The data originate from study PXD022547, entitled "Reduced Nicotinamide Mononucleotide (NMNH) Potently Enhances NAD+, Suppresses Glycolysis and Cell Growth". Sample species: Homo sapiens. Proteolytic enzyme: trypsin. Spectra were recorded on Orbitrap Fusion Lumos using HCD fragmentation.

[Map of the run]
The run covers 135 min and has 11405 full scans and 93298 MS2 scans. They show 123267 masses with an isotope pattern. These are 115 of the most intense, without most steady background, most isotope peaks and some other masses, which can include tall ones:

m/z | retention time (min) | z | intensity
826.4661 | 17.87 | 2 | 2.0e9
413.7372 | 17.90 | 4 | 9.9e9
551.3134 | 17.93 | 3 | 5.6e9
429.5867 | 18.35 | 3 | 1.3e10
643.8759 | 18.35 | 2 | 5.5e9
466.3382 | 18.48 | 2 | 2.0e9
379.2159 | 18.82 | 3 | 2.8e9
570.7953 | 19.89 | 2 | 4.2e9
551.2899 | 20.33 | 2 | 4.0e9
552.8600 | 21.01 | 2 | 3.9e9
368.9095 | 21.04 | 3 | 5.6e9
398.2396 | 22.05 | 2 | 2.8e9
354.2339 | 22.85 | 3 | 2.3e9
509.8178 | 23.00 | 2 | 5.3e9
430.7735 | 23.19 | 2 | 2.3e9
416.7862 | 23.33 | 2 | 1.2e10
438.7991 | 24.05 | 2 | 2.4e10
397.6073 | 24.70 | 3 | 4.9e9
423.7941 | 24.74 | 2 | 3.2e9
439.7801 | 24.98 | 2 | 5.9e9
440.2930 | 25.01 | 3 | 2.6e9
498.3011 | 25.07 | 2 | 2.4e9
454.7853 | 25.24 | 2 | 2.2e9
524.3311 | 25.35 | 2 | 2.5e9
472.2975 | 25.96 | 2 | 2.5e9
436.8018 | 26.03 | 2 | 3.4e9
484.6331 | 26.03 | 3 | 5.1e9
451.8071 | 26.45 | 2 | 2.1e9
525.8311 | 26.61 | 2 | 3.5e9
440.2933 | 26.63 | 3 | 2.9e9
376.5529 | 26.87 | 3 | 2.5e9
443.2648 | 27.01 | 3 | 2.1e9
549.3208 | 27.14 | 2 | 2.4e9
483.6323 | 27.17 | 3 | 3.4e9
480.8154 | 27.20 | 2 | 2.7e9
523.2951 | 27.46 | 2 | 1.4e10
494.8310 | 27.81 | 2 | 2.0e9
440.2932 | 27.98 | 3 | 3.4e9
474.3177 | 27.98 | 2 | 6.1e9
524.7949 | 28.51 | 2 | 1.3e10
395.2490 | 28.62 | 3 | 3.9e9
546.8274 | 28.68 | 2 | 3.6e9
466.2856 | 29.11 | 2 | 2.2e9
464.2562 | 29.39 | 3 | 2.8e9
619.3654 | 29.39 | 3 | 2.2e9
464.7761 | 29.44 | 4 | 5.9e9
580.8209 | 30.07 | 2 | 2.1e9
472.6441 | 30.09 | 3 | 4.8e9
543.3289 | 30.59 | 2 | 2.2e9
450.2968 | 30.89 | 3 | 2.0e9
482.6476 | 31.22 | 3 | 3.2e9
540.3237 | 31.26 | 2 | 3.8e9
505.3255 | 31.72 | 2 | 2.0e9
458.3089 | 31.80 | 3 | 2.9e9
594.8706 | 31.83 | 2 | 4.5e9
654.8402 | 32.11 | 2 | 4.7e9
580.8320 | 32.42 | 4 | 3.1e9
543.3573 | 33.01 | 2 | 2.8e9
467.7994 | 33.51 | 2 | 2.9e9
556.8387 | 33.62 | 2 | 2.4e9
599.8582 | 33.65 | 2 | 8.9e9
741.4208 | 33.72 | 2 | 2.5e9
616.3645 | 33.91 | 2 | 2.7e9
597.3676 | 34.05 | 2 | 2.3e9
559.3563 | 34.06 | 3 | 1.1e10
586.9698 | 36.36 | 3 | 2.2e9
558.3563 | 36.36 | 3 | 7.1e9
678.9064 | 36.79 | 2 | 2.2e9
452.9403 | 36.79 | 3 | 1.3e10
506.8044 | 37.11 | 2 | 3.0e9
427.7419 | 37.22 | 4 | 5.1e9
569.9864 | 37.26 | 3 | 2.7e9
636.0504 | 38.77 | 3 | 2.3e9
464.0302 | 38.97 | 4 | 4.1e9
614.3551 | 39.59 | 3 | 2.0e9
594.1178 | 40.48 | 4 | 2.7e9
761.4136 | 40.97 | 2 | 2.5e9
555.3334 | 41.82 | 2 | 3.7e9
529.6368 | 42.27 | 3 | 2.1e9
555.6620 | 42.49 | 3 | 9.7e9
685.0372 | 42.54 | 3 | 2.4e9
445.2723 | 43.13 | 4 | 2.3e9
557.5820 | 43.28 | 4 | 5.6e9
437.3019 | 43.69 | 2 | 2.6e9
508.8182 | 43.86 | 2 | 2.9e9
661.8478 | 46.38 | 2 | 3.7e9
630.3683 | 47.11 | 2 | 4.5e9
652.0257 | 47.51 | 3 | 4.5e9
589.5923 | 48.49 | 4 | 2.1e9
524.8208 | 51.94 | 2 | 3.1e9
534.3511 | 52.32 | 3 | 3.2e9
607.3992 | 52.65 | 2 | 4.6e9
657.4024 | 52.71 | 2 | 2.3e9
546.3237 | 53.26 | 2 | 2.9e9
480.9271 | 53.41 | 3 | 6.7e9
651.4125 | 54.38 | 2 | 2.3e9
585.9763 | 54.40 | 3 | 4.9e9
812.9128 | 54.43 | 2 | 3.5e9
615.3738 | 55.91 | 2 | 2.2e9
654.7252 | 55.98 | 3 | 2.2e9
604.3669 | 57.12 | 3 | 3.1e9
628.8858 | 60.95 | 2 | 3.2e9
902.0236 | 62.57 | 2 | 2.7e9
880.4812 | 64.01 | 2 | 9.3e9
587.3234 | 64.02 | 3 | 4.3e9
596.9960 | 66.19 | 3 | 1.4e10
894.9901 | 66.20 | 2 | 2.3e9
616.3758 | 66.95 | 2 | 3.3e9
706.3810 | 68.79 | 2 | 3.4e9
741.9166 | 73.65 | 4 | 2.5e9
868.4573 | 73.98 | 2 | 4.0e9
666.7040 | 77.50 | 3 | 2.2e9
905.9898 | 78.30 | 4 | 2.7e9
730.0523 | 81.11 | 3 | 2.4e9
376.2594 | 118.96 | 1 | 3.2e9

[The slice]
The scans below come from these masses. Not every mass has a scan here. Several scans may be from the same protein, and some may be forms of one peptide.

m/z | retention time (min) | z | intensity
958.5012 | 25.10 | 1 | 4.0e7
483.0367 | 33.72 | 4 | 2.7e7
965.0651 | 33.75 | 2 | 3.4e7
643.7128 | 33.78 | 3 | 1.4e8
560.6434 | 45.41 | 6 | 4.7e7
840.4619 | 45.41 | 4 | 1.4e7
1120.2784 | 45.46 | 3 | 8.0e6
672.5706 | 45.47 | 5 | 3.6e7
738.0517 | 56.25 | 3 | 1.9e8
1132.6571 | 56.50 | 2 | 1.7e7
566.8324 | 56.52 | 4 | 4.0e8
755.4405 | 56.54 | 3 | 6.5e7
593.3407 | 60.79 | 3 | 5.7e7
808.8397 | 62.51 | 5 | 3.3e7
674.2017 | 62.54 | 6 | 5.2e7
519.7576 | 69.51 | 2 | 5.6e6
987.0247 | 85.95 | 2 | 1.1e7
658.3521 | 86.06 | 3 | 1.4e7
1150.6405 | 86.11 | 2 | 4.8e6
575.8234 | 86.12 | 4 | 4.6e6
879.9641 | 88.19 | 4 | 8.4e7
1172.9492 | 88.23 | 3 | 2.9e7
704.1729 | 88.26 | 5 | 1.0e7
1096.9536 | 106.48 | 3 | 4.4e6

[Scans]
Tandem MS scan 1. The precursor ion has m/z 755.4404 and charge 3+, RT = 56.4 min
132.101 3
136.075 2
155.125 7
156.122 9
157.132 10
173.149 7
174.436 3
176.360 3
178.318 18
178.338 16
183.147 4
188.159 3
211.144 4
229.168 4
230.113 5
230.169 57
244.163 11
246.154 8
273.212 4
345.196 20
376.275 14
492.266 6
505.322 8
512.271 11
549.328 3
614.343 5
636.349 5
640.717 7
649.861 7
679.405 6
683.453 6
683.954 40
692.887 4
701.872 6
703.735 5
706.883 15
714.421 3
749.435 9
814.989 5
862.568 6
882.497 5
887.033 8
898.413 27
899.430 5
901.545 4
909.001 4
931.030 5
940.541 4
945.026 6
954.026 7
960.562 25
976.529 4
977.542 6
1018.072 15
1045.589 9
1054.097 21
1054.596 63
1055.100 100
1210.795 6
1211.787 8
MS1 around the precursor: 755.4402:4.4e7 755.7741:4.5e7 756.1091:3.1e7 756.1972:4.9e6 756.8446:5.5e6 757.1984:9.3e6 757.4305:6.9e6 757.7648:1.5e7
Ranking:
1) (+229.16)-DFGSFDK(+229.16)FK(+229.16)EK(+229.16)	very high, 99%
Protein: Superoxide dismutase [Mn], mitochondrial (SOD2, P04179)
Ions assigned: cleaved tag (230.169); b1 (345.196); y1 (376.275); b2 (492.266); y2 (505.322); y5^2 (683.954); b8^2 (701.872); parent-H2O^3 (749.435); y3 (862.568); y9^2 (887.033); b6 (898.413); b10^2 (945.026); y10^2 (960.562)

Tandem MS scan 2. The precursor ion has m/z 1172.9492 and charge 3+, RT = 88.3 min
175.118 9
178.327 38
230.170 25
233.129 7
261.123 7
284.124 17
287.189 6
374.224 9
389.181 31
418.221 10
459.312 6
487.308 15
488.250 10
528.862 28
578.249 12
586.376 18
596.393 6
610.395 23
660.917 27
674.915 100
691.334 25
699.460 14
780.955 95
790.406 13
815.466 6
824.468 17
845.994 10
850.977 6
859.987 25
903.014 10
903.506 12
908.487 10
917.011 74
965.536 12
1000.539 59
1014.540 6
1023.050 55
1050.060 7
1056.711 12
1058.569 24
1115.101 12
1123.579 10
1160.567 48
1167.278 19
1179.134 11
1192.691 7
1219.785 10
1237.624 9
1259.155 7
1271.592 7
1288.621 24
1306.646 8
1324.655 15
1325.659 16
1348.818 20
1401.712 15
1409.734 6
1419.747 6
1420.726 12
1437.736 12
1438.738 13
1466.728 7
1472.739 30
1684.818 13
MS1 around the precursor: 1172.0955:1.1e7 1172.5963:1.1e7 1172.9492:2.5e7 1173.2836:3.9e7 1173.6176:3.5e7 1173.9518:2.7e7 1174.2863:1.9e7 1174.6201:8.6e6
Ranking:
1) (+229.16)-GSIVLK(+229.16)YEPDSANPDALQC(+57.02)PIVLC(+57.02)GWR	very high, 99%
Protein: RNA cytosine C(5)-methyltransferase NSUN2 (NSUN2, Q08J23)
Ions assigned: y1 (175.118); cleaved tag (230.170); internal PDA (284.124); b1 (287.189); b2 (374.224); y3 (418.221); a3 (459.312); b3 (487.308); b6^2 (528.862); y4 (578.249); b4 (586.376); b7^2 (610.395); b8^2 (674.915); y5 (691.334); b5 (699.460); b10^2 (780.955); y6 (790.406); b11-H2O^2 (815.466); b11^2 (824.468); b12-H2O^2 (850.977); b12^2 (859.987); b13-NH3^2 (908.487); b13^2 (917.011); b14^2 (965.536); y8 (1000.539); b15-NH3^2 (1014.540); b15^2 (1023.050); b16-NH3^2 (1050.060); b6 (1056.711); b16^2 (1058.569); b17^2 (1115.101); y9 (1160.567); parent-NH3^3 (1167.278); b18^2 (1179.134); b7 (1219.785); b19^2 (1259.155); y10-NH3 (1271.592); y10 (1288.621); b8 (1348.818); y11 (1401.712); y12 (1472.739); y14 (1684.818)

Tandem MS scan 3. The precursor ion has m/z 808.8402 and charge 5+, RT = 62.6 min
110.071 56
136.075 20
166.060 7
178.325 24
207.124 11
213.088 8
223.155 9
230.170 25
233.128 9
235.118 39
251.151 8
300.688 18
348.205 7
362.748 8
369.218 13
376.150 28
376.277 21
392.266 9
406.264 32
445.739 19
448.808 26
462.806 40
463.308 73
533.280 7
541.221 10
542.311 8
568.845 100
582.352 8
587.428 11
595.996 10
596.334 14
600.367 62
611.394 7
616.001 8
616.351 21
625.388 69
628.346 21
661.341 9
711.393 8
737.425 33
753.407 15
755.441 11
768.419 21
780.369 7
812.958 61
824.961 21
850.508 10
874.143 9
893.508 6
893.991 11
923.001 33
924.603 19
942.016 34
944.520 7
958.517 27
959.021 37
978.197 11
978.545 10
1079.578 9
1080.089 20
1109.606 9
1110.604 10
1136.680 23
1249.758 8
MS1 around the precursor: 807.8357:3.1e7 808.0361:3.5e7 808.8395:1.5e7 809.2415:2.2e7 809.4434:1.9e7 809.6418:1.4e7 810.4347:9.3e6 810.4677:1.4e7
Ranking:
1) (+229.16)-K(+229.16)HSLPDLPYDYGALEPHINAQIMQLHHSK(+229.16)	very high, 99%
Protein: Superoxide dismutase [Mn], mitochondrial (SOD2, P04179)
Ions assigned: imm H (110.071); imm Y (136.075); internal PH-CO (207.124); internal PD (213.088); y2-H2O^2 (223.155); cleaved tag (230.170); internal PH (235.118); internal HI (251.151); y3^2 (300.688); internal PHI (348.205); b2^2 (362.748); y4^2 (369.218); internal PYD (376.150); y1 (376.277); b3^2 (406.264); b4^2 (462.806); y2 (463.308); internal PHINA (533.280); b10^3 (542.311); b6^2 (568.845); y3-H2O (582.352); b1 (587.428); y13^3 (595.996); y13^3+i (596.334); y3 (600.367); b7^2 (625.388); y14^3 (628.346); internal PHINAQ (661.341); y10^2 (711.393); y4 (737.425); b9^2 (755.441); y11^2 (768.419); b10^2 (812.958); y12^2 (824.961); y5 (850.508); b12^2 (923.001); b4 (924.603); y14^2 (942.016); b13^2 (958.517); b13^2+i (959.021); b15^2 (1079.578); y7 (1109.606); y7+i (1110.604); b6 (1136.680); b7 (1249.758)

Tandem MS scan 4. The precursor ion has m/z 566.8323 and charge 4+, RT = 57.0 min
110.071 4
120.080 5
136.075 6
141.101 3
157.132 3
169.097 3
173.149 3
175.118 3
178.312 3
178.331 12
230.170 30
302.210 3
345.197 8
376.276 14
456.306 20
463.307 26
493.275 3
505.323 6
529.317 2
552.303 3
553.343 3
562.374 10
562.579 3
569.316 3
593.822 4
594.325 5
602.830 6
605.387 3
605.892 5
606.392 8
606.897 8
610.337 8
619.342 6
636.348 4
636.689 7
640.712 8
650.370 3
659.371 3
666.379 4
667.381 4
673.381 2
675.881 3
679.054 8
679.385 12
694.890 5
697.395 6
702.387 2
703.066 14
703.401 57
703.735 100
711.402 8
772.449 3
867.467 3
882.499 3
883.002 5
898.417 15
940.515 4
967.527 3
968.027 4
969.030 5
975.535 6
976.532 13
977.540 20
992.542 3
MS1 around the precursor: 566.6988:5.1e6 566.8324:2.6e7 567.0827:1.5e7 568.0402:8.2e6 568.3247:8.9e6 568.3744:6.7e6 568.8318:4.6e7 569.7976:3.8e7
The same neutral mass as scan 1, in a different charge state. Recurring here: that scan's b1, b6, y1 and y2.
Ranking:
1) (+229.16)-DFGSFDK(+229.16)FK(+229.16)EK(+229.16)	high, 90%
Protein: Superoxide dismutase [Mn], mitochondrial (SOD2, P04179)
Ions assigned: imm F (120.080); cleaved tag (230.170); b1 (345.197); y1 (376.276); y5^3 (456.306); y2 (505.323); parent-NH3^4 (562.579); y10^3 (640.712); b6 (898.417)

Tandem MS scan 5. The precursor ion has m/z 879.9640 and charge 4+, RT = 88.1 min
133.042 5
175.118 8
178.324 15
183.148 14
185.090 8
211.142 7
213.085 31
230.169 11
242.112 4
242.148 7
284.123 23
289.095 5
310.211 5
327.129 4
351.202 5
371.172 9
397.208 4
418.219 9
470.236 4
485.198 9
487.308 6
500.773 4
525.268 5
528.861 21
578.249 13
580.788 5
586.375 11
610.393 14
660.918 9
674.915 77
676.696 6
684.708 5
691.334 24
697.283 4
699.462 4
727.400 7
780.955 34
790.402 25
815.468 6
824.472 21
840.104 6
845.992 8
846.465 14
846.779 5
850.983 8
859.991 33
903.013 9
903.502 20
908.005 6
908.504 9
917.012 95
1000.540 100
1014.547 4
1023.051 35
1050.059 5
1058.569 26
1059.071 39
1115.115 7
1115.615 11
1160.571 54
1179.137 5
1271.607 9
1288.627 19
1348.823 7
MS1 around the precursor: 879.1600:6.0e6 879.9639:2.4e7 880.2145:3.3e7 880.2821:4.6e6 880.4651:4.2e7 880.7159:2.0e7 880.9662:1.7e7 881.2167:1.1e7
The same neutral mass as scan 2, at another charge and at about the same time. Shared peaks include scan 2's y1, y3, y4, y5, y6, y8, y9 and y10.
Ranking:
1) (+229.16)-GSIVLK(+229.16)YEPDSANPDALQC(+57.02)PIVLC(+57.02)GWR	very high, 99%
Protein: RNA cytosine C(5)-methyltransferase NSUN2 (NSUN2, Q08J23)
Ions assigned: imm C(cam) (133.042); y1 (175.118); internal PI-CO (183.148); internal PD-CO (185.090); internal PI (211.142); internal PD (213.085); cleaved tag (230.169); internal LQ (242.148); internal PDA (284.123); internal QC(+57.02) (289.095); internal PIV (310.211); internal NPD (327.129); internal C(+57.02)PI (371.172); internal PDAL (397.208); y3 (418.219); internal PDSAN (485.198); b3 (487.308); y8^2 (500.773); internal PDALQ (525.268); b6^2 (528.861); y4 (578.249); y9^2 (580.788); b4 (586.375); b7^2 (610.393); b8^2 (674.915); y5 (691.334); b5 (699.462); b10^2 (780.955); y6 (790.402); b11-H2O^2 (815.468); b11^2 (824.472); b12-H2O^2 (850.983); b12^2 (859.991); b13-H2O^2 (908.005); b13-NH3^2 (908.504); b13^2 (917.012); y8 (1000.540); b15-NH3^2 (1014.547); b15^2 (1023.051); b16-NH3^2 (1050.059); b16^2 (1058.569); b16^2+i (1059.071); b17^2 (1115.115); b17^2+i (1115.615); y9 (1160.571); b18^2 (1179.137); y10-NH3 (1271.607); y10 (1288.627); b8 (1348.823)

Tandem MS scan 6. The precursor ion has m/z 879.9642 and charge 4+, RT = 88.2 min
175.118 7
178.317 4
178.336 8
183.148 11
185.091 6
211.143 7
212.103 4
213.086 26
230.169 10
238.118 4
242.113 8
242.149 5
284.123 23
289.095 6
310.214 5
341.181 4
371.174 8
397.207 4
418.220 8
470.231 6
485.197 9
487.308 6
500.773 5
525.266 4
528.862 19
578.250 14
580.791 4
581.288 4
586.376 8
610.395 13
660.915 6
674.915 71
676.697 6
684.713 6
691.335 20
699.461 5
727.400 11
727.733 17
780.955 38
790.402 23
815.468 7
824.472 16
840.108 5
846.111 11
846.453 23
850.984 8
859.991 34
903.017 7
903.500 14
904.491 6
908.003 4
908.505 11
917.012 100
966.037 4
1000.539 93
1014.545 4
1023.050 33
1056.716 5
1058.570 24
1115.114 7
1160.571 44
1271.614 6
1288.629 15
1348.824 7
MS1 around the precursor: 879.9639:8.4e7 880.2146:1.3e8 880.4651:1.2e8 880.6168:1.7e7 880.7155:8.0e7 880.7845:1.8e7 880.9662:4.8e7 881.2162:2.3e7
The same precursor as scan 5 and at about the same time. Shared peaks include that scan's y4, y5, y6, y8, y8^2, y9, y9^2 and y10.
Ranking:
1) (+229.16)-GSIVLK(+229.16)YEPDSANPDALQC(+57.02)PIVLC(+57.02)GWR	very high, 99%
Protein: RNA cytosine C(5)-methyltransferase NSUN2 (NSUN2, Q08J23)
Ions assigned: y1 (175.118); internal PI-CO (183.148); internal PD-CO (185.091); internal PI (211.143); internal NP (212.103); internal PD (213.086); cleaved tag (230.169); internal LQ (242.149); internal PDA (284.123); internal QC(+57.02) (289.095); internal PIV (310.214); internal C(+57.02)PI (371.174); internal PDAL (397.207); y3 (418.220); internal PDSAN (485.197); b3 (487.308); y8^2 (500.773); internal PDALQ (525.266); b6^2 (528.862); y4 (578.250); y9^2 (580.791); y9^2+i (581.288); b4 (586.376); b7^2 (610.395); b8^2 (674.915); y5 (691.335); b5 (699.461); b10^2 (780.955); y6 (790.402); b11-H2O^2 (815.468); b11^2 (824.472); b12-H2O^2 (850.984); b12^2 (859.991); b13-H2O^2 (908.003); b13-NH3^2 (908.505); b13^2 (917.012); y8 (1000.539); b15-NH3^2 (1014.545); b15^2 (1023.050); b6 (1056.716); b16^2 (1058.570); b17^2 (1115.114); y9 (1160.571); y10 (1288.629); b8 (1348.824)

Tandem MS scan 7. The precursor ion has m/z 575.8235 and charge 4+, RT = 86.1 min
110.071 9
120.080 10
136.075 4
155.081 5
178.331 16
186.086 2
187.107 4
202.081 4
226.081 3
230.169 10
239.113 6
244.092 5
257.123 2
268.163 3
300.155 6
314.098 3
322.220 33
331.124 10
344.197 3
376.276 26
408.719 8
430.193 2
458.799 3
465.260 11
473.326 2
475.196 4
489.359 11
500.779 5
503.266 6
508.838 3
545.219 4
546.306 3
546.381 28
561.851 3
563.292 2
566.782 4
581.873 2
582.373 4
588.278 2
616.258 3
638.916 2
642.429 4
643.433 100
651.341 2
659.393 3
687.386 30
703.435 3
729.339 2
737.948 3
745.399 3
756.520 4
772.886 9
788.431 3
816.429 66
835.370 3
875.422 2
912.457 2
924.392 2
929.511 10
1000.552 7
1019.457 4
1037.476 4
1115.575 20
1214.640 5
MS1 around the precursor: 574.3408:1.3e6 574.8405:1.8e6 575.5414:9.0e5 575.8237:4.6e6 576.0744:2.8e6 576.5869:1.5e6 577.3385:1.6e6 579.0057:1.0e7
Ranking:
1) (+229.16)-SEGALELADVSNELPGLK(+229.16)	very high, 99%
Protein: RNA cytosine C(5)-methyltransferase NSUN2 (NSUN2, Q08J23)
Ions assigned: internal PG (155.081); internal VS (187.107); internal SN (202.081); internal NE-H2O (226.081); cleaved tag (230.169); internal NE (244.092); internal LPG (268.163); internal LAD (300.155); y4^2 (322.220); internal SNE (331.124); y1 (376.276); internal VSNE (430.193); y2 (489.359); b3 (503.266); y3 (546.381); y4 (643.433); a5 (659.393); b5 (687.386); y5 (756.520); a6 (788.431); b6 (816.429); b7 (929.511); b8 (1000.552); b9 (1115.575); b10 (1214.640)

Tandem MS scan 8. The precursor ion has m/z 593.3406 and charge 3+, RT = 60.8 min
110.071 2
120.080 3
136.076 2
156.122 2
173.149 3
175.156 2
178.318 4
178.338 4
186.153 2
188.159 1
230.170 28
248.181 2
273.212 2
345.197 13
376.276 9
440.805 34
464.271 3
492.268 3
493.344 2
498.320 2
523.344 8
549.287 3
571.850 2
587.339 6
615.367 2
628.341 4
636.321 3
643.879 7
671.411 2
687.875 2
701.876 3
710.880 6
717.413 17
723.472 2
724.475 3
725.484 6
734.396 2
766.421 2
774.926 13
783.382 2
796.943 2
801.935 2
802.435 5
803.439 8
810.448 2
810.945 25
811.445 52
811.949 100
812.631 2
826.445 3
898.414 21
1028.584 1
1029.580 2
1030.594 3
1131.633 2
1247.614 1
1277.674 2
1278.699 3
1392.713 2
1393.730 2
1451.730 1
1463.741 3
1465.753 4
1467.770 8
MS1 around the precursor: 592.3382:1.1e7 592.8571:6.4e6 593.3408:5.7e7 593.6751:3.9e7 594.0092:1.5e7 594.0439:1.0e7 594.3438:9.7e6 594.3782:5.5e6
Relative to scan 1, this peptide measures about 486.30 Da lighter. The peaks in common include scan 1's b1, b2, b6, b8^2 and y1. Moved by the same mass, divided by the ion's charge: that scan's y5^2 to 440.805 (y3^2 here), y9^2 to 643.879 (y7^2 here), y10^2 to 717.413 (y8^2 here).
Ranking:
1) (+229.16)-DFGSFDK(+229.16)FK(+229.16)	very high, 99%
Protein: Superoxide dismutase [Mn], mitochondrial (SOD2, P04179)
Ions assigned: imm F (120.080); cleaved tag (230.170); b1 (345.197); y1 (376.276); y3^2 (440.805); a2 (464.271); b2 (492.268); y4^2 (498.320); y2 (523.344); b3 (549.287); y5^2 (571.850); parent-H2O^3 (587.339); y6^2 (615.367); b7^2 (628.341); b4 (636.321); y7^2 (643.879); b8^2 (701.876); y8^2 (717.413); b5 (783.382); b6 (898.414)

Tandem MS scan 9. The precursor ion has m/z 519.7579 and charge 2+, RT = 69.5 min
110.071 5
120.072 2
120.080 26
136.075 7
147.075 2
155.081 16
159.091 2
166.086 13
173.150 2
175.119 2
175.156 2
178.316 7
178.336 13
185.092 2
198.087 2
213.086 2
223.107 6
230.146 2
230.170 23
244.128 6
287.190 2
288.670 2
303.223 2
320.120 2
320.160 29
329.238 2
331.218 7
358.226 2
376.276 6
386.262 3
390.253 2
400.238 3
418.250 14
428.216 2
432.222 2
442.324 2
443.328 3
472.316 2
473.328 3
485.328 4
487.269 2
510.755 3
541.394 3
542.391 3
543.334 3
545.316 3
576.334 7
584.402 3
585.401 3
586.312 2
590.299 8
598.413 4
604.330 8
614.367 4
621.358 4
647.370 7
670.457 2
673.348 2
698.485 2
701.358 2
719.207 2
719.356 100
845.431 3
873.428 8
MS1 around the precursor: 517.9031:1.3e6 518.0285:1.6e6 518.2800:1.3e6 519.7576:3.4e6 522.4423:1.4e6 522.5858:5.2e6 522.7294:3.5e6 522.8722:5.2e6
Ranking:
1) (+229.16)-TSWDPGF	very high, 99%
Protein: Translation initiation factor IF-2, mitochondrial (MTIF2, P46199)
Ions assigned: imm F (120.080); internal PG (155.081); imm W (159.091); y1 (166.086); internal DP-CO (185.092); internal DP (213.086); y2 (223.107); cleaved tag (230.170); a1 (303.223); y3 (320.160); b1 (331.218); a2 (390.253); b2-H2O (400.238); b2 (418.250); parent-H2O^2 (510.755); a3 (576.334); b3-H2O (586.312); b3 (604.330); b4 (719.356); a6 (845.431); b6 (873.428)

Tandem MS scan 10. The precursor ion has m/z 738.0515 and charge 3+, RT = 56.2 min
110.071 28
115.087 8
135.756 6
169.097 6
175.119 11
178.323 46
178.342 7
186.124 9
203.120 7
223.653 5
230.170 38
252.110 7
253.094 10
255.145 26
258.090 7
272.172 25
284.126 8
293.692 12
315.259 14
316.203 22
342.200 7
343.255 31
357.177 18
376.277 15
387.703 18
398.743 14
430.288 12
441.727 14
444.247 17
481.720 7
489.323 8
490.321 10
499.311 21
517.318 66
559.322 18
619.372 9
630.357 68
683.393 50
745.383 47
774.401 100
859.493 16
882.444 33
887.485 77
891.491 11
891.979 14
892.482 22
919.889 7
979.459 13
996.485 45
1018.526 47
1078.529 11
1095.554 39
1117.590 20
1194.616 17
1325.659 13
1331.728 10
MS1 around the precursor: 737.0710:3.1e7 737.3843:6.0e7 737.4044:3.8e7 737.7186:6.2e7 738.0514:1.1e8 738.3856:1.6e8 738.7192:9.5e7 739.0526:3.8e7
Ranking:
1) (+229.16)-LSSPC(+57.02)IMVVNHDASSIPR	very high, 99%
Protein: RNA cytosine C(5)-methyltransferase NSUN2 (NSUN2, Q08J23)
Ions assigned: imm H (110.071); y1 (175.119); cleaved tag (230.170); internal NH (252.110); internal HD (253.094); y2-NH3 (255.145); internal PC(+57.02) (258.090); y2 (272.172); a1 (315.259); b1 (343.255); b2 (430.288); y8^2 (441.727); a3 (489.323); b3-H2O (499.311); b3 (517.318); y5 (559.322); y6 (630.357); y7 (745.383); b5 (774.401); a6 (859.493); y8 (882.444); b6 (887.485); y9-NH3 (979.459); y9 (996.485); b7 (1018.526); y10-NH3 (1078.529); y10 (1095.554); b8 (1117.590); y11 (1194.616); y12 (1325.659)

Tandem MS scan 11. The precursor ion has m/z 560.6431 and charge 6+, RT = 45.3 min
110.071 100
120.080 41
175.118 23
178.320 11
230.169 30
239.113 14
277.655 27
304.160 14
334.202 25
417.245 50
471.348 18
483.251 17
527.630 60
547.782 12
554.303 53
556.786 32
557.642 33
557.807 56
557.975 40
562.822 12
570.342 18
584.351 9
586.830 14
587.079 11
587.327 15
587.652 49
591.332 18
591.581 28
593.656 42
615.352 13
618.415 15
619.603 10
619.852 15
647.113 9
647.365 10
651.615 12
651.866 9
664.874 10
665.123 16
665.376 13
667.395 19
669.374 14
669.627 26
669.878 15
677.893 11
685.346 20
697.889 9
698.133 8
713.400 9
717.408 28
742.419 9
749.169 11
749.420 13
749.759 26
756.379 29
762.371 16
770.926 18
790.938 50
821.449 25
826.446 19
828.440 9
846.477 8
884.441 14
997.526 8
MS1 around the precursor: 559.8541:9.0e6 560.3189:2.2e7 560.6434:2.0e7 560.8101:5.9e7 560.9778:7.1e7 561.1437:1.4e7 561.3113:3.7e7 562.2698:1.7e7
Ranking:
1) HTQIRPTMFPPK(+229.16)DPEK(+229.16)LQAMHLER	very high, 99%
Protein: RNA cytosine C(5)-methyltransferase NSUN2 (NSUN2, Q08J23)
Ions assigned: imm H (110.071); imm F (120.080); y1 (175.118); cleaved tag (230.169); b2 (239.113); y4^2 (277.655); y2 (304.160); y3 (417.245); internal K(+229.16)L (471.348); b8^2 (483.251); y11^3 (527.630); b9-H2O^2 (547.782); y4 (554.303); b9^2 (556.786); parent-H2O^6 (557.642); parent-NH3^6 (557.807); parent-NH3^6+i (557.975); internal PK(+229.16)D (570.342); b13^3 (593.656); internal PPK(+229.16)D (667.395); y9-NH3^2 (669.374); y9-NH3^2+i (669.878); y9^2 (677.893); y5 (685.346); y14^3 (717.408); y10^2 (742.419); y15^3 (749.759); y6 (756.379); y11^2 (790.938); y7 (884.441); y8 (997.526)

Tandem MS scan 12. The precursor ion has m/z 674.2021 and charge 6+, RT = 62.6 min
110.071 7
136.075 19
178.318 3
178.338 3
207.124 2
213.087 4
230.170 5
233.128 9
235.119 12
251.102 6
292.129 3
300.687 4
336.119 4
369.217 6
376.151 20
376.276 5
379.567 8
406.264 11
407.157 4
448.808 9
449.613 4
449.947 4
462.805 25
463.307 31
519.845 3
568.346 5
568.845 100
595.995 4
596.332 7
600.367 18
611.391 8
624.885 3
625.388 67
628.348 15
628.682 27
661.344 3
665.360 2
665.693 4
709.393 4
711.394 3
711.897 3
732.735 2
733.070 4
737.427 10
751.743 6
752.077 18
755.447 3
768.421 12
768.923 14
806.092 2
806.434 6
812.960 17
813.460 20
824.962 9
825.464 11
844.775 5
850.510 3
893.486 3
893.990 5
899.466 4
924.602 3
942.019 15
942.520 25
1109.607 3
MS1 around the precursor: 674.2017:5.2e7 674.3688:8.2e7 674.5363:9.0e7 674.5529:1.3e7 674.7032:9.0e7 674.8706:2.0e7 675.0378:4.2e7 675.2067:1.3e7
The same neutral mass as scan 3, at another charge and at about the same time. Recurring here: scan 3's y5, y7, y10^2, y11^2, y12^2, y13^3, y14^2 and y14^3.
Ranking:
1) (+229.16)-K(+229.16)HSLPDLPYDYGALEPHINAQIMQLHHSK(+229.16)	very high, 99%
Protein: Superoxide dismutase [Mn], mitochondrial (SOD2, P04179)
Ions assigned: imm H (110.071); imm Y (136.075); internal PH-CO (207.124); internal PD (213.087); cleaved tag (230.170); internal PH (235.119); internal YGA (292.129); y3^2 (300.687); internal DYG (336.119); y4^2 (369.217); internal PYD (376.151); y1 (376.276); b6^3 (379.567); b3^2 (406.264); internal DYGA (407.157); b8^3 (449.613); b8^3+i (449.947); b4^2 (462.805); y2 (463.307); b6^2 (568.845); y13^3 (595.995); y13^3+i (596.332); y3 (600.367); b7^2 (625.388); y14^3 (628.348); y14^3+i (628.682); internal PHINAQ (661.344); y10^2 (711.394); y10^2+i (711.897); y17^3 (732.735); y17^3+i (733.070); y4 (737.427); y18^3 (751.743); b9^2 (755.447); y11^2 (768.421); y11^2+i (768.923); y19^3 (806.092); b10^2 (812.960); b10^2+i (813.460); y12^2 (824.962); y12^2+i (825.464); y5 (850.510); y13^2 (893.486); y13^2+i (893.990); b4 (924.602); y14^2 (942.019); y14^2+i (942.520); y7 (1109.607)

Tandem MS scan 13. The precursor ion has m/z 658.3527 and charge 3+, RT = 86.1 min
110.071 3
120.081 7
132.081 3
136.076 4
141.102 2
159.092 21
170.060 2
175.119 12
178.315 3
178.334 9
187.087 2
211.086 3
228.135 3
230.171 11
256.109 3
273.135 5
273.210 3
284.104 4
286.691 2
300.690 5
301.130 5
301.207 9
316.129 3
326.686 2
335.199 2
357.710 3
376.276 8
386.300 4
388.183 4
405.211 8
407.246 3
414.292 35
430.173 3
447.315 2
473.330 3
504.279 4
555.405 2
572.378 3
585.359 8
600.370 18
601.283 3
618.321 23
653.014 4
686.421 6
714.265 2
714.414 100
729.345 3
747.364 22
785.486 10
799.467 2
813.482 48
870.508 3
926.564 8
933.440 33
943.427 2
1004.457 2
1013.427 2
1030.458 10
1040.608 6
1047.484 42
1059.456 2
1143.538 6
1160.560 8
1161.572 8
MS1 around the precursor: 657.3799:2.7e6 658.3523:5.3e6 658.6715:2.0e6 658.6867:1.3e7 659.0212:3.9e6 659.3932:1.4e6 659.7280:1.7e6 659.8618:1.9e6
Ranking:
1) (+229.16)-AIWNVINWENVTER	very high, 99%
Protein: Superoxide dismutase [Mn], mitochondrial (SOD2, P04179)
Ions assigned: imm W (159.092); y1 (175.119); internal IN (228.135); cleaved tag (230.171); internal WN-CO (273.135); a1 (273.210); internal WN (301.130); b1 (301.207); internal WE (316.129); a2 (386.300); y3-NH3 (388.183); y3 (405.211); b2 (414.292); internal NWE (430.173); y4 (504.279); a3 (572.378); b3 (600.370); y5 (618.321); a4 (686.421); b4 (714.414); y6-H2O (729.345); y6 (747.364); a5 (785.486); b5 (813.482); b6 (926.564); y7 (933.440); y8-NH3 (1030.458); b7 (1040.608); y8 (1047.484); y9-NH3 (1143.538); y9 (1160.560); y9+i (1161.572)

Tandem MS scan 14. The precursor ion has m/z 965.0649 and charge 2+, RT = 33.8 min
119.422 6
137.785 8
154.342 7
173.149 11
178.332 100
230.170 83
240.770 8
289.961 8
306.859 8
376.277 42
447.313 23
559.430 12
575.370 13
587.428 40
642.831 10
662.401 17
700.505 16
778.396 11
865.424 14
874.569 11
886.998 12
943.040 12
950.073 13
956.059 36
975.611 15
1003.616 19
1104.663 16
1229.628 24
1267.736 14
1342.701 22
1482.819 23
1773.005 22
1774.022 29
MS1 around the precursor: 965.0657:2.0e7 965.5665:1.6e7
Ranking:
1) (+229.16)-K(+229.16)LSSETYSQAK(+229.16)	very high, 99%
Protein: RNA cytosine C(5)-methyltransferase NSUN2 (NSUN2, Q08J23)
Ions assigned: cleaved tag (230.170); y1 (376.277); y2 (447.313); a1 (559.430); y3 (575.370); b1 (587.428); y4 (662.401); b2 (700.505); b4 (874.569); parent-H2O^2 (956.059); b5 (1003.616); b6 (1104.663); y9 (1229.628); b7 (1267.736); y10 (1342.701); b9 (1482.819)

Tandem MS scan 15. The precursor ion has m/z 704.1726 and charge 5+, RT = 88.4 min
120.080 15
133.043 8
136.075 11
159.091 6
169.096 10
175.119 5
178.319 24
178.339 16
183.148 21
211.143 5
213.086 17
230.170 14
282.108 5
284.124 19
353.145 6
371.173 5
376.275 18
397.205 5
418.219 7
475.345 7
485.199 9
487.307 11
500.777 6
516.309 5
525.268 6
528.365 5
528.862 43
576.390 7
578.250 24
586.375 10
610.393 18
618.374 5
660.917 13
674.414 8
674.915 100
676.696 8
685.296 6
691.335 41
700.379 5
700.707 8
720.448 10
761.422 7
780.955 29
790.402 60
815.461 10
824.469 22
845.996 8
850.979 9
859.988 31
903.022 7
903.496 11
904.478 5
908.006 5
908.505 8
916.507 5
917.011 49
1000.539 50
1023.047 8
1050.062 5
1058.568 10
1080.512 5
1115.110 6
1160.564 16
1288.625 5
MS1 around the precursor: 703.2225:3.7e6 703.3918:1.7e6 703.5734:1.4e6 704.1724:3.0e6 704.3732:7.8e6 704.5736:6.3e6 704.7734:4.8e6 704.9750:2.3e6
The same neutral mass as scan 5, in a different charge state and at about the same time. Recurring here: scan 5's y3, y4, y5, y6, y8, y8^2, y9 and y10.
Ranking:
1) (+229.16)-GSIVLK(+229.16)YEPDSANPDALQC(+57.02)PIVLC(+57.02)GWR	very high, 99%
Protein: RNA cytosine C(5)-methyltransferase NSUN2 (NSUN2, Q08J23)
Ions assigned: imm C(cam) (133.043); imm Y (136.075); imm W (159.091); y1 (175.119); internal PI-CO (183.148); internal PI (211.143); internal PD (213.086); cleaved tag (230.170); internal PDA (284.124); internal C(+57.02)PI (371.173); internal PDAL (397.205); y3 (418.219); internal PDSAN (485.199); b3 (487.307); y8^2 (500.777); internal PDALQ (525.268); b6^2 (528.862); y4 (578.250); b4 (586.375); b7^2 (610.393); b8^2 (674.915); internal PDALQC(+57.02) (685.296); y5 (691.335); b10^2 (780.955); y6 (790.402); b11-H2O^2 (815.461); b11^2 (824.469); b12-H2O^2 (850.979); b12^2 (859.988); b13-H2O^2 (908.006); b13-NH3^2 (908.505); b13^2 (917.011); y8 (1000.539); b15^2 (1023.047); b16-NH3^2 (1050.062); b16^2 (1058.568); b17^2 (1115.110); y9 (1160.564); y10 (1288.625)

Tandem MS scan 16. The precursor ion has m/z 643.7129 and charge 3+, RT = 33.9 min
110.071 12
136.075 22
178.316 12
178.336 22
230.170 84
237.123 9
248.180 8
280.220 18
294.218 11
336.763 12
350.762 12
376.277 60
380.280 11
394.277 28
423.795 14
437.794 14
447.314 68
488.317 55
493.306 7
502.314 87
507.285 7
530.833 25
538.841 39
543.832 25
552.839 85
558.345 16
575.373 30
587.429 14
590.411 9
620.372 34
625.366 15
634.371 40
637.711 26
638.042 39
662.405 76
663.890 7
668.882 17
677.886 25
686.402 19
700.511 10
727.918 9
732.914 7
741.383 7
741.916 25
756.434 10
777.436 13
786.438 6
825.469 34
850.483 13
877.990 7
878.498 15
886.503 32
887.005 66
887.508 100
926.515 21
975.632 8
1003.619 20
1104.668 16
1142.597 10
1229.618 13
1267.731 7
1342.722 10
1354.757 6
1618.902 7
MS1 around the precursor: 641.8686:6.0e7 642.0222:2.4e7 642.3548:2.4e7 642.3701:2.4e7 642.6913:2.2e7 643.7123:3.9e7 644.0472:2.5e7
Same neutral mass as scan 14, at another charge and at about the same time. Shared peaks include scan 14's b5, b6, b7, y1, y2, y3, y4 and y9.
Ranking:
1) (+229.16)-K(+229.16)LSSETYSQAK(+229.16)	very high, 99%
Protein: RNA cytosine C(5)-methyltransferase NSUN2 (NSUN2, Q08J23)
Ions assigned: imm Y (136.075); cleaved tag (230.170); b1^2 (294.218); b2^2 (350.762); y1 (376.277); b3^2 (394.277); b4^2 (437.794); y2 (447.314); b5-H2O^2 (493.306); b5^2 (502.314); b6-H2O^2 (543.832); b6^2 (552.839); y3-NH3 (558.345); y3 (575.373); b1 (587.429); b7-H2O^2 (625.366); b7^2 (634.371); parent-H2O^3 (637.711); parent-NH3^3 (638.042); y4 (662.405); b8-H2O^2 (668.882); b8^2 (677.886); b2 (700.511); b9-H2O^2 (732.914); b9^2 (741.916); b10^2 (777.436); y5 (825.469); y6 (926.515); a5 (975.632); b5 (1003.619); b6 (1104.668); y8 (1142.597); y9 (1229.618); b7 (1267.731); b8 (1354.757)

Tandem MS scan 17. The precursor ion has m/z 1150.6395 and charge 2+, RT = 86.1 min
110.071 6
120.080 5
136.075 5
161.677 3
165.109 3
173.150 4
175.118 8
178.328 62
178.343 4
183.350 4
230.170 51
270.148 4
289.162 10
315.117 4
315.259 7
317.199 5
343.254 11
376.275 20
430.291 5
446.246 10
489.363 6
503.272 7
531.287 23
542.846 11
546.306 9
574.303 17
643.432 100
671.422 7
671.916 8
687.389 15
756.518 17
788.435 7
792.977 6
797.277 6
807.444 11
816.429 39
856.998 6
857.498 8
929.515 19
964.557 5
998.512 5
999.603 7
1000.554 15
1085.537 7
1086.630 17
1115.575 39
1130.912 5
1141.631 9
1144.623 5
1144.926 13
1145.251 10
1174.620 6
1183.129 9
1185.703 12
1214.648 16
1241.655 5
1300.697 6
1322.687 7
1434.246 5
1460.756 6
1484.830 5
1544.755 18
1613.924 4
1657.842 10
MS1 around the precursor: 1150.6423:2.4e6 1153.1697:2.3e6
Same neutral mass as scan 7, in a different charge state and at about the same time. Shared peaks include that scan's b7, b8, b9, b10, y1, y2, y4 and y5.
Ranking:
1) (+229.16)-SEGALELADVSNELPGLK(+229.16)	very high, 99%
Protein: RNA cytosine C(5)-methyltransferase NSUN2 (NSUN2, Q08J23)
Ions assigned: cleaved tag (230.170); b1 (317.199); y1 (376.275); b2 (446.246); y2 (489.363); b3 (503.272); a4 (546.306); b4 (574.303); y4 (643.432); b5 (687.389); y5 (756.518); a6 (788.435); y13^2 (807.444); b6 (816.429); b7 (929.515); y7 (999.603); b8 (1000.554); y8 (1086.630); b9 (1115.575); parent-H2O^2 (1141.631); y9 (1185.703); b10 (1214.648); y12 (1484.830); b13 (1544.755); b14 (1657.842)

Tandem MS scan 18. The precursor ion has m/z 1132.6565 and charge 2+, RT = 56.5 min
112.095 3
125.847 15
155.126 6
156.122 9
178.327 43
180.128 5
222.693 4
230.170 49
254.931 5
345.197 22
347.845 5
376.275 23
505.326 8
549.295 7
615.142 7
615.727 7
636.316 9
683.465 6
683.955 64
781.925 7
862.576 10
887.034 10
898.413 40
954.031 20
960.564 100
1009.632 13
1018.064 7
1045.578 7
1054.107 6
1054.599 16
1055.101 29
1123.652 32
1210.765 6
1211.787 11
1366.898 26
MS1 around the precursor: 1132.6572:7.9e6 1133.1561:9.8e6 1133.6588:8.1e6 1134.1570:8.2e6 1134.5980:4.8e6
Same neutral mass as scan 1, in a different charge state and at about the same time. Shared peaks include that scan's b1, b6, y1, y2, y3, y5^2, y9^2 and y10^2.
Ranking:
1) (+229.16)-DFGSFDK(+229.16)FK(+229.16)EK(+229.16)	very high, 99%
Protein: Superoxide dismutase [Mn], mitochondrial (SOD2, P04179)
Ions assigned: cleaved tag (230.170); b1 (345.197); y1 (376.275); y2 (505.326); b3 (549.295); b4 (636.316); y5^2 (683.955); y3 (862.576); y9^2 (887.034); b6 (898.413); y10^2 (960.564); y4 (1009.632); parent-H2O^2 (1123.652); y5 (1366.898)

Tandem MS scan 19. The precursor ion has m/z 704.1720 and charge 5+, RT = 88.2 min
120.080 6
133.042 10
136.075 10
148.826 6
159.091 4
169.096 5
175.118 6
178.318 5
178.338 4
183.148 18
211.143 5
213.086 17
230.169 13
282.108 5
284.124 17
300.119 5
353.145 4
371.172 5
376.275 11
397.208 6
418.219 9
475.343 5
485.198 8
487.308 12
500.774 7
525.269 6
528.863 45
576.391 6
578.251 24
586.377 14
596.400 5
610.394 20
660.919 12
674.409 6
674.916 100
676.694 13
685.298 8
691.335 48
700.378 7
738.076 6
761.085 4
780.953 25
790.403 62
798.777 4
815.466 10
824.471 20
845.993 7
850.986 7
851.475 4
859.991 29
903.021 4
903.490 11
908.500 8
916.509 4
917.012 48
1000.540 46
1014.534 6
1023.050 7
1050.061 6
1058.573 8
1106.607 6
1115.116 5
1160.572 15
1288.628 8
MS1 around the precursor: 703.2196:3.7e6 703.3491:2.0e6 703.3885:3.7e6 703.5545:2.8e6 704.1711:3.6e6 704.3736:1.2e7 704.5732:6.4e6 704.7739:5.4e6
The same neutral mass as scan 2, in a different charge state and at about the same time. Recurring here: scan 2's y1, y3, y4, y5, y6, y8, y9 and y10.
Ranking:
1) (+229.16)-GSIVLK(+229.16)YEPDSANPDALQC(+57.02)PIVLC(+57.02)GWR	very high, 99%
Protein: RNA cytosine C(5)-methyltransferase NSUN2 (NSUN2, Q08J23)
Ions assigned: imm C(cam) (133.042); imm Y (136.075); imm W (159.091); y1 (175.118); internal PI-CO (183.148); internal PI (211.143); internal PD (213.086); cleaved tag (230.169); internal PDS-H2O (282.108); internal PDA (284.124); internal PDS (300.119); internal C(+57.02)PI (371.172); internal PDAL (397.208); y3 (418.219); internal PDSAN (485.198); b3 (487.308); y8^2 (500.774); internal PDALQ (525.269); b6^2 (528.863); y4 (578.251); b4 (586.377); b7^2 (610.394); b8^2 (674.916); internal PDALQC(+57.02) (685.298); y5 (691.335); b10^2 (780.953); y6 (790.403); b11-H2O^2 (815.466); b11^2 (824.471); b12-H2O^2 (850.986); b12-NH3^2 (851.475); b12^2 (859.991); y7 (903.490); b13-NH3^2 (908.500); b13^2 (917.012); y8 (1000.540); b15-NH3^2 (1014.534); b15^2 (1023.050); b16-NH3^2 (1050.061); b16^2 (1058.573); b17-NH3^2 (1106.607); b17^2 (1115.116); y9 (1160.572); y10 (1288.628)

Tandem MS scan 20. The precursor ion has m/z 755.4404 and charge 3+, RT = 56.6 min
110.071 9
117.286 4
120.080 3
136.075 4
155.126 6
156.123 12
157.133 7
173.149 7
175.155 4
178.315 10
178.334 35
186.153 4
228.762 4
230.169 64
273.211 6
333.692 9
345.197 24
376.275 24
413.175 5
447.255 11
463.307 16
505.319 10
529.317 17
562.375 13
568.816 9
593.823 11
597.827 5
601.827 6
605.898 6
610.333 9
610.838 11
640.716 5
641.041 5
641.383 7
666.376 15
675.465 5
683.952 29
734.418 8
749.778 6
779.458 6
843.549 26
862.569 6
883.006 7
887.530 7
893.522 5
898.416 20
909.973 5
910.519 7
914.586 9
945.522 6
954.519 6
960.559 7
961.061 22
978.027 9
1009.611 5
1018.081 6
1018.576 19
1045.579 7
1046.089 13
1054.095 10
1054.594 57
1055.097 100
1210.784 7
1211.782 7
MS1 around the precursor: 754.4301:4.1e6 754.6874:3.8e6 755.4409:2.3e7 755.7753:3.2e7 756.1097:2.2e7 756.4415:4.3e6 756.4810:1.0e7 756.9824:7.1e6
The same precursor as scan 1 and at about the same time. The peaks in common include that scan's b1, b6, y1, y2, y3, y5^2 and y10^2.
Ranking:
1) (+229.16)-DFGSFDK(+229.16)FK(+229.16)EK(+229.16)	very high, 99%
Protein: Superoxide dismutase [Mn], mitochondrial (SOD2, P04179)
Ions assigned: imm F (120.080); cleaved tag (230.169); b1 (345.197); y1 (376.275); y2 (505.319); y10^3 (640.716); y5^2 (683.952); y3 (862.569); b6 (898.416); y10^2 (960.559)

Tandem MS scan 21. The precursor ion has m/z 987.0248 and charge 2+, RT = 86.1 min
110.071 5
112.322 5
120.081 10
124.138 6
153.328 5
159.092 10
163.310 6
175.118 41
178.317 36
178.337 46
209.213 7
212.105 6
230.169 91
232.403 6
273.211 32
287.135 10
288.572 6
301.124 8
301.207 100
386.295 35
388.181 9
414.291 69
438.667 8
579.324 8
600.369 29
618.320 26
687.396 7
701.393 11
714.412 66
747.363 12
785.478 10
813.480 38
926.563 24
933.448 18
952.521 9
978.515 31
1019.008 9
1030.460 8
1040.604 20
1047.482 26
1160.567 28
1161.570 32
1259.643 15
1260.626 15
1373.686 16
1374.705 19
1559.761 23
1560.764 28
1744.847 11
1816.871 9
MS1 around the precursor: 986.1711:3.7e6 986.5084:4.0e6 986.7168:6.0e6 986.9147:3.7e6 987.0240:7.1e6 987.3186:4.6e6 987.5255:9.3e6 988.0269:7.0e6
The same neutral mass as scan 13, at another charge and at about the same time. Shared peaks include scan 13's b6, b7, y1, y5, y6, y7, y8 and y9.
Ranking:
1) (+229.16)-AIWNVINWENVTER	very high, 99%
Protein: Superoxide dismutase [Mn], mitochondrial (SOD2, P04179)
Ions assigned: imm W (159.092); y1 (175.118); cleaved tag (230.169); a1 (273.211); y2-NH3 (287.135); b1 (301.207); a2 (386.295); y3-NH3 (388.181); b2 (414.291); b3 (600.369); y5 (618.320); b4 (714.412); y6 (747.363); b5 (813.480); b6 (926.563); y7 (933.448); parent-NH3^2 (978.515); y8-NH3 (1030.460); b7 (1040.604); y8 (1047.482); y9 (1160.567); y9+i (1161.570); y10 (1259.643); y11 (1373.686); y12 (1559.761); y12+i (1560.764)

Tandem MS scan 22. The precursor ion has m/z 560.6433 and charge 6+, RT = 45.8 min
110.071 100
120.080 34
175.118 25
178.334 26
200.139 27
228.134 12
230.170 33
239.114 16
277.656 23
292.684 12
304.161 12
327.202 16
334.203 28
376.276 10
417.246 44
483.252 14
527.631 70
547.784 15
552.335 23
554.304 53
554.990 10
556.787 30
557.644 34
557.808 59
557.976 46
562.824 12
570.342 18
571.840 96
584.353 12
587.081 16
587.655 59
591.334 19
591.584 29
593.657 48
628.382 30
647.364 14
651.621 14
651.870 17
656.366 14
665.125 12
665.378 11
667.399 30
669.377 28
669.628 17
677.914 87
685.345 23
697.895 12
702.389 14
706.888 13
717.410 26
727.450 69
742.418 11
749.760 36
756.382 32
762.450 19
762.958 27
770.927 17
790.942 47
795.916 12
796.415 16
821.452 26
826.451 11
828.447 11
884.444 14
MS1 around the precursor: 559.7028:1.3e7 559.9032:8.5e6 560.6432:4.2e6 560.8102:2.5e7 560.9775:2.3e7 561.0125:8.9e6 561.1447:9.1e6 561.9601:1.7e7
Same precursor as scan 11. Shared peaks include scan 11's y5, y6, y7, y10^2, y11^2, y11^3, y14^3 and y15^3.
Ranking:
1) HTQIRPTMFPPK(+229.16)DPEK(+229.16)LQAMHLER	very high, 99%
Protein: RNA cytosine C(5)-methyltransferase NSUN2 (NSUN2, Q08J23)
Ions assigned: imm H (110.071); imm F (120.080); y1 (175.118); cleaved tag (230.170); b2 (239.114); y4^2 (277.656); y2 (304.161); y3 (417.246); b8^2 (483.252); y11^3 (527.631); b9-H2O^2 (547.784); y4 (554.304); b9^2 (556.787); parent-H2O^6 (557.644); parent-NH3^6 (557.808); parent-NH3^6+i (557.976); internal PK(+229.16)D (570.342); b13^3 (593.657); internal PPK(+229.16)D (667.399); y9-NH3^2 (669.377); y5 (685.345); y14^3 (717.410); y10^2 (742.418); y15^3 (749.760); y6 (756.382); y11^2 (790.942); y7 (884.444)

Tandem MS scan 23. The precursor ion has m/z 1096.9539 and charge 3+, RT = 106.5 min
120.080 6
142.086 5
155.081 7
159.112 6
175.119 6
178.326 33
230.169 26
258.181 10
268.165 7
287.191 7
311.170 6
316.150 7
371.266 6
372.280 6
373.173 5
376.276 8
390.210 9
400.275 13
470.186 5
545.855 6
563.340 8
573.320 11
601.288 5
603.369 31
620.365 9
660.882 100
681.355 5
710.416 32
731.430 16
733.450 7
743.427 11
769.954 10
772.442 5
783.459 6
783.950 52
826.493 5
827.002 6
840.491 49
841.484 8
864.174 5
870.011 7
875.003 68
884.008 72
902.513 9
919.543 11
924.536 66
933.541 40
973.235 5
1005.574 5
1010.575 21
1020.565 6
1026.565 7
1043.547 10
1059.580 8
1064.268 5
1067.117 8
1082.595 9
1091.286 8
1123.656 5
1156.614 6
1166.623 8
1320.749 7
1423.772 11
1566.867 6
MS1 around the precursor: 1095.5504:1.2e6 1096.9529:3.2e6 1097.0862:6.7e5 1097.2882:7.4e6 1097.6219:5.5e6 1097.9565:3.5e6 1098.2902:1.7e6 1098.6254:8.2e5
Ranking: no reliable match

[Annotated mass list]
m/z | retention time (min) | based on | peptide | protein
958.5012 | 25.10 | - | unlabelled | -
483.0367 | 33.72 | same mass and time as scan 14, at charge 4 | (+229.16)-K(+229.16)LSSETYSQAK(+229.16) | NSUN2
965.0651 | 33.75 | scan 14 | (+229.16)-K(+229.16)LSSETYSQAK(+229.16) | NSUN2
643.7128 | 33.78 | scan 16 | (+229.16)-K(+229.16)LSSETYSQAK(+229.16) | NSUN2
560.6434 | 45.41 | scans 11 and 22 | HTQIRPTMFPPK(+229.16)DPEK(+229.16)LQAMHLER | NSUN2
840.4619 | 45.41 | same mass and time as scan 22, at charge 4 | HTQIRPTMFPPK(+229.16)DPEK(+229.16)LQAMHLER | NSUN2
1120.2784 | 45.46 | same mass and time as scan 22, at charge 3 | HTQIRPTMFPPK(+229.16)DPEK(+229.16)LQAMHLER | NSUN2
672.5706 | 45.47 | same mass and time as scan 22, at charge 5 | HTQIRPTMFPPK(+229.16)DPEK(+229.16)LQAMHLER | NSUN2
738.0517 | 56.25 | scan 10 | (+229.16)-LSSPC(+57.02)IMVVNHDASSIPR | NSUN2
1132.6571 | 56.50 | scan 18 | (+229.16)-DFGSFDK(+229.16)FK(+229.16)EK(+229.16) | SOD2
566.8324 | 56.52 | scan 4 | (+229.16)-DFGSFDK(+229.16)FK(+229.16)EK(+229.16) | SOD2
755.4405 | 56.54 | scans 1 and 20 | (+229.16)-DFGSFDK(+229.16)FK(+229.16)EK(+229.16) | SOD2
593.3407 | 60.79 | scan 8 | (+229.16)-DFGSFDK(+229.16)FK(+229.16) | SOD2
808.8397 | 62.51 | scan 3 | (+229.16)-K(+229.16)HSLPDLPYDYGALEPHINAQIMQLHHSK(+229.16) | SOD2
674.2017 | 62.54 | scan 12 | (+229.16)-K(+229.16)HSLPDLPYDYGALEPHINAQIMQLHHSK(+229.16) | SOD2
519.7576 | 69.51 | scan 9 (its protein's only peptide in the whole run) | (+229.16)-TSWDPGF | MTIF2 (rests on one peptide)
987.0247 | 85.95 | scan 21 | (+229.16)-AIWNVINWENVTER | SOD2
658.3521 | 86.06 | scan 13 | (+229.16)-AIWNVINWENVTER | SOD2
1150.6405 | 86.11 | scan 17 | (+229.16)-SEGALELADVSNELPGLK(+229.16) | NSUN2
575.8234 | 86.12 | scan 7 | (+229.16)-SEGALELADVSNELPGLK(+229.16) | NSUN2
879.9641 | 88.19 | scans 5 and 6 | (+229.16)-GSIVLK(+229.16)YEPDSANPDALQC(+57.02)PIVLC(+57.02)GWR | NSUN2
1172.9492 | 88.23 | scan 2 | (+229.16)-GSIVLK(+229.16)YEPDSANPDALQC(+57.02)PIVLC(+57.02)GWR | NSUN2
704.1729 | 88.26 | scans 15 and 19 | (+229.16)-GSIVLK(+229.16)YEPDSANPDALQC(+57.02)PIVLC(+57.02)GWR | NSUN2
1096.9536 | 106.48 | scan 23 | unlabelled | -

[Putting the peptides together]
- Scans 1, 3, 4, 8, 12, 13, 18, 20 and 21: 4 peptides of Superoxide dismutase [Mn], mitochondrial (SOD2, P04179). These scans cover residues 25-53, 124-134 and 203-216 of its 222 residues.
- Scans 2, 5, 6, 7, 10, 11, 14, 15, 16, 17, 19 and 22: 5 peptides of RNA cytosine C(5)-methyltransferase NSUN2 (NSUN2, Q08J23). These scans cover residues 231-248, 339-356, 385-408, 640-650 and 655-681 of its 767 residues.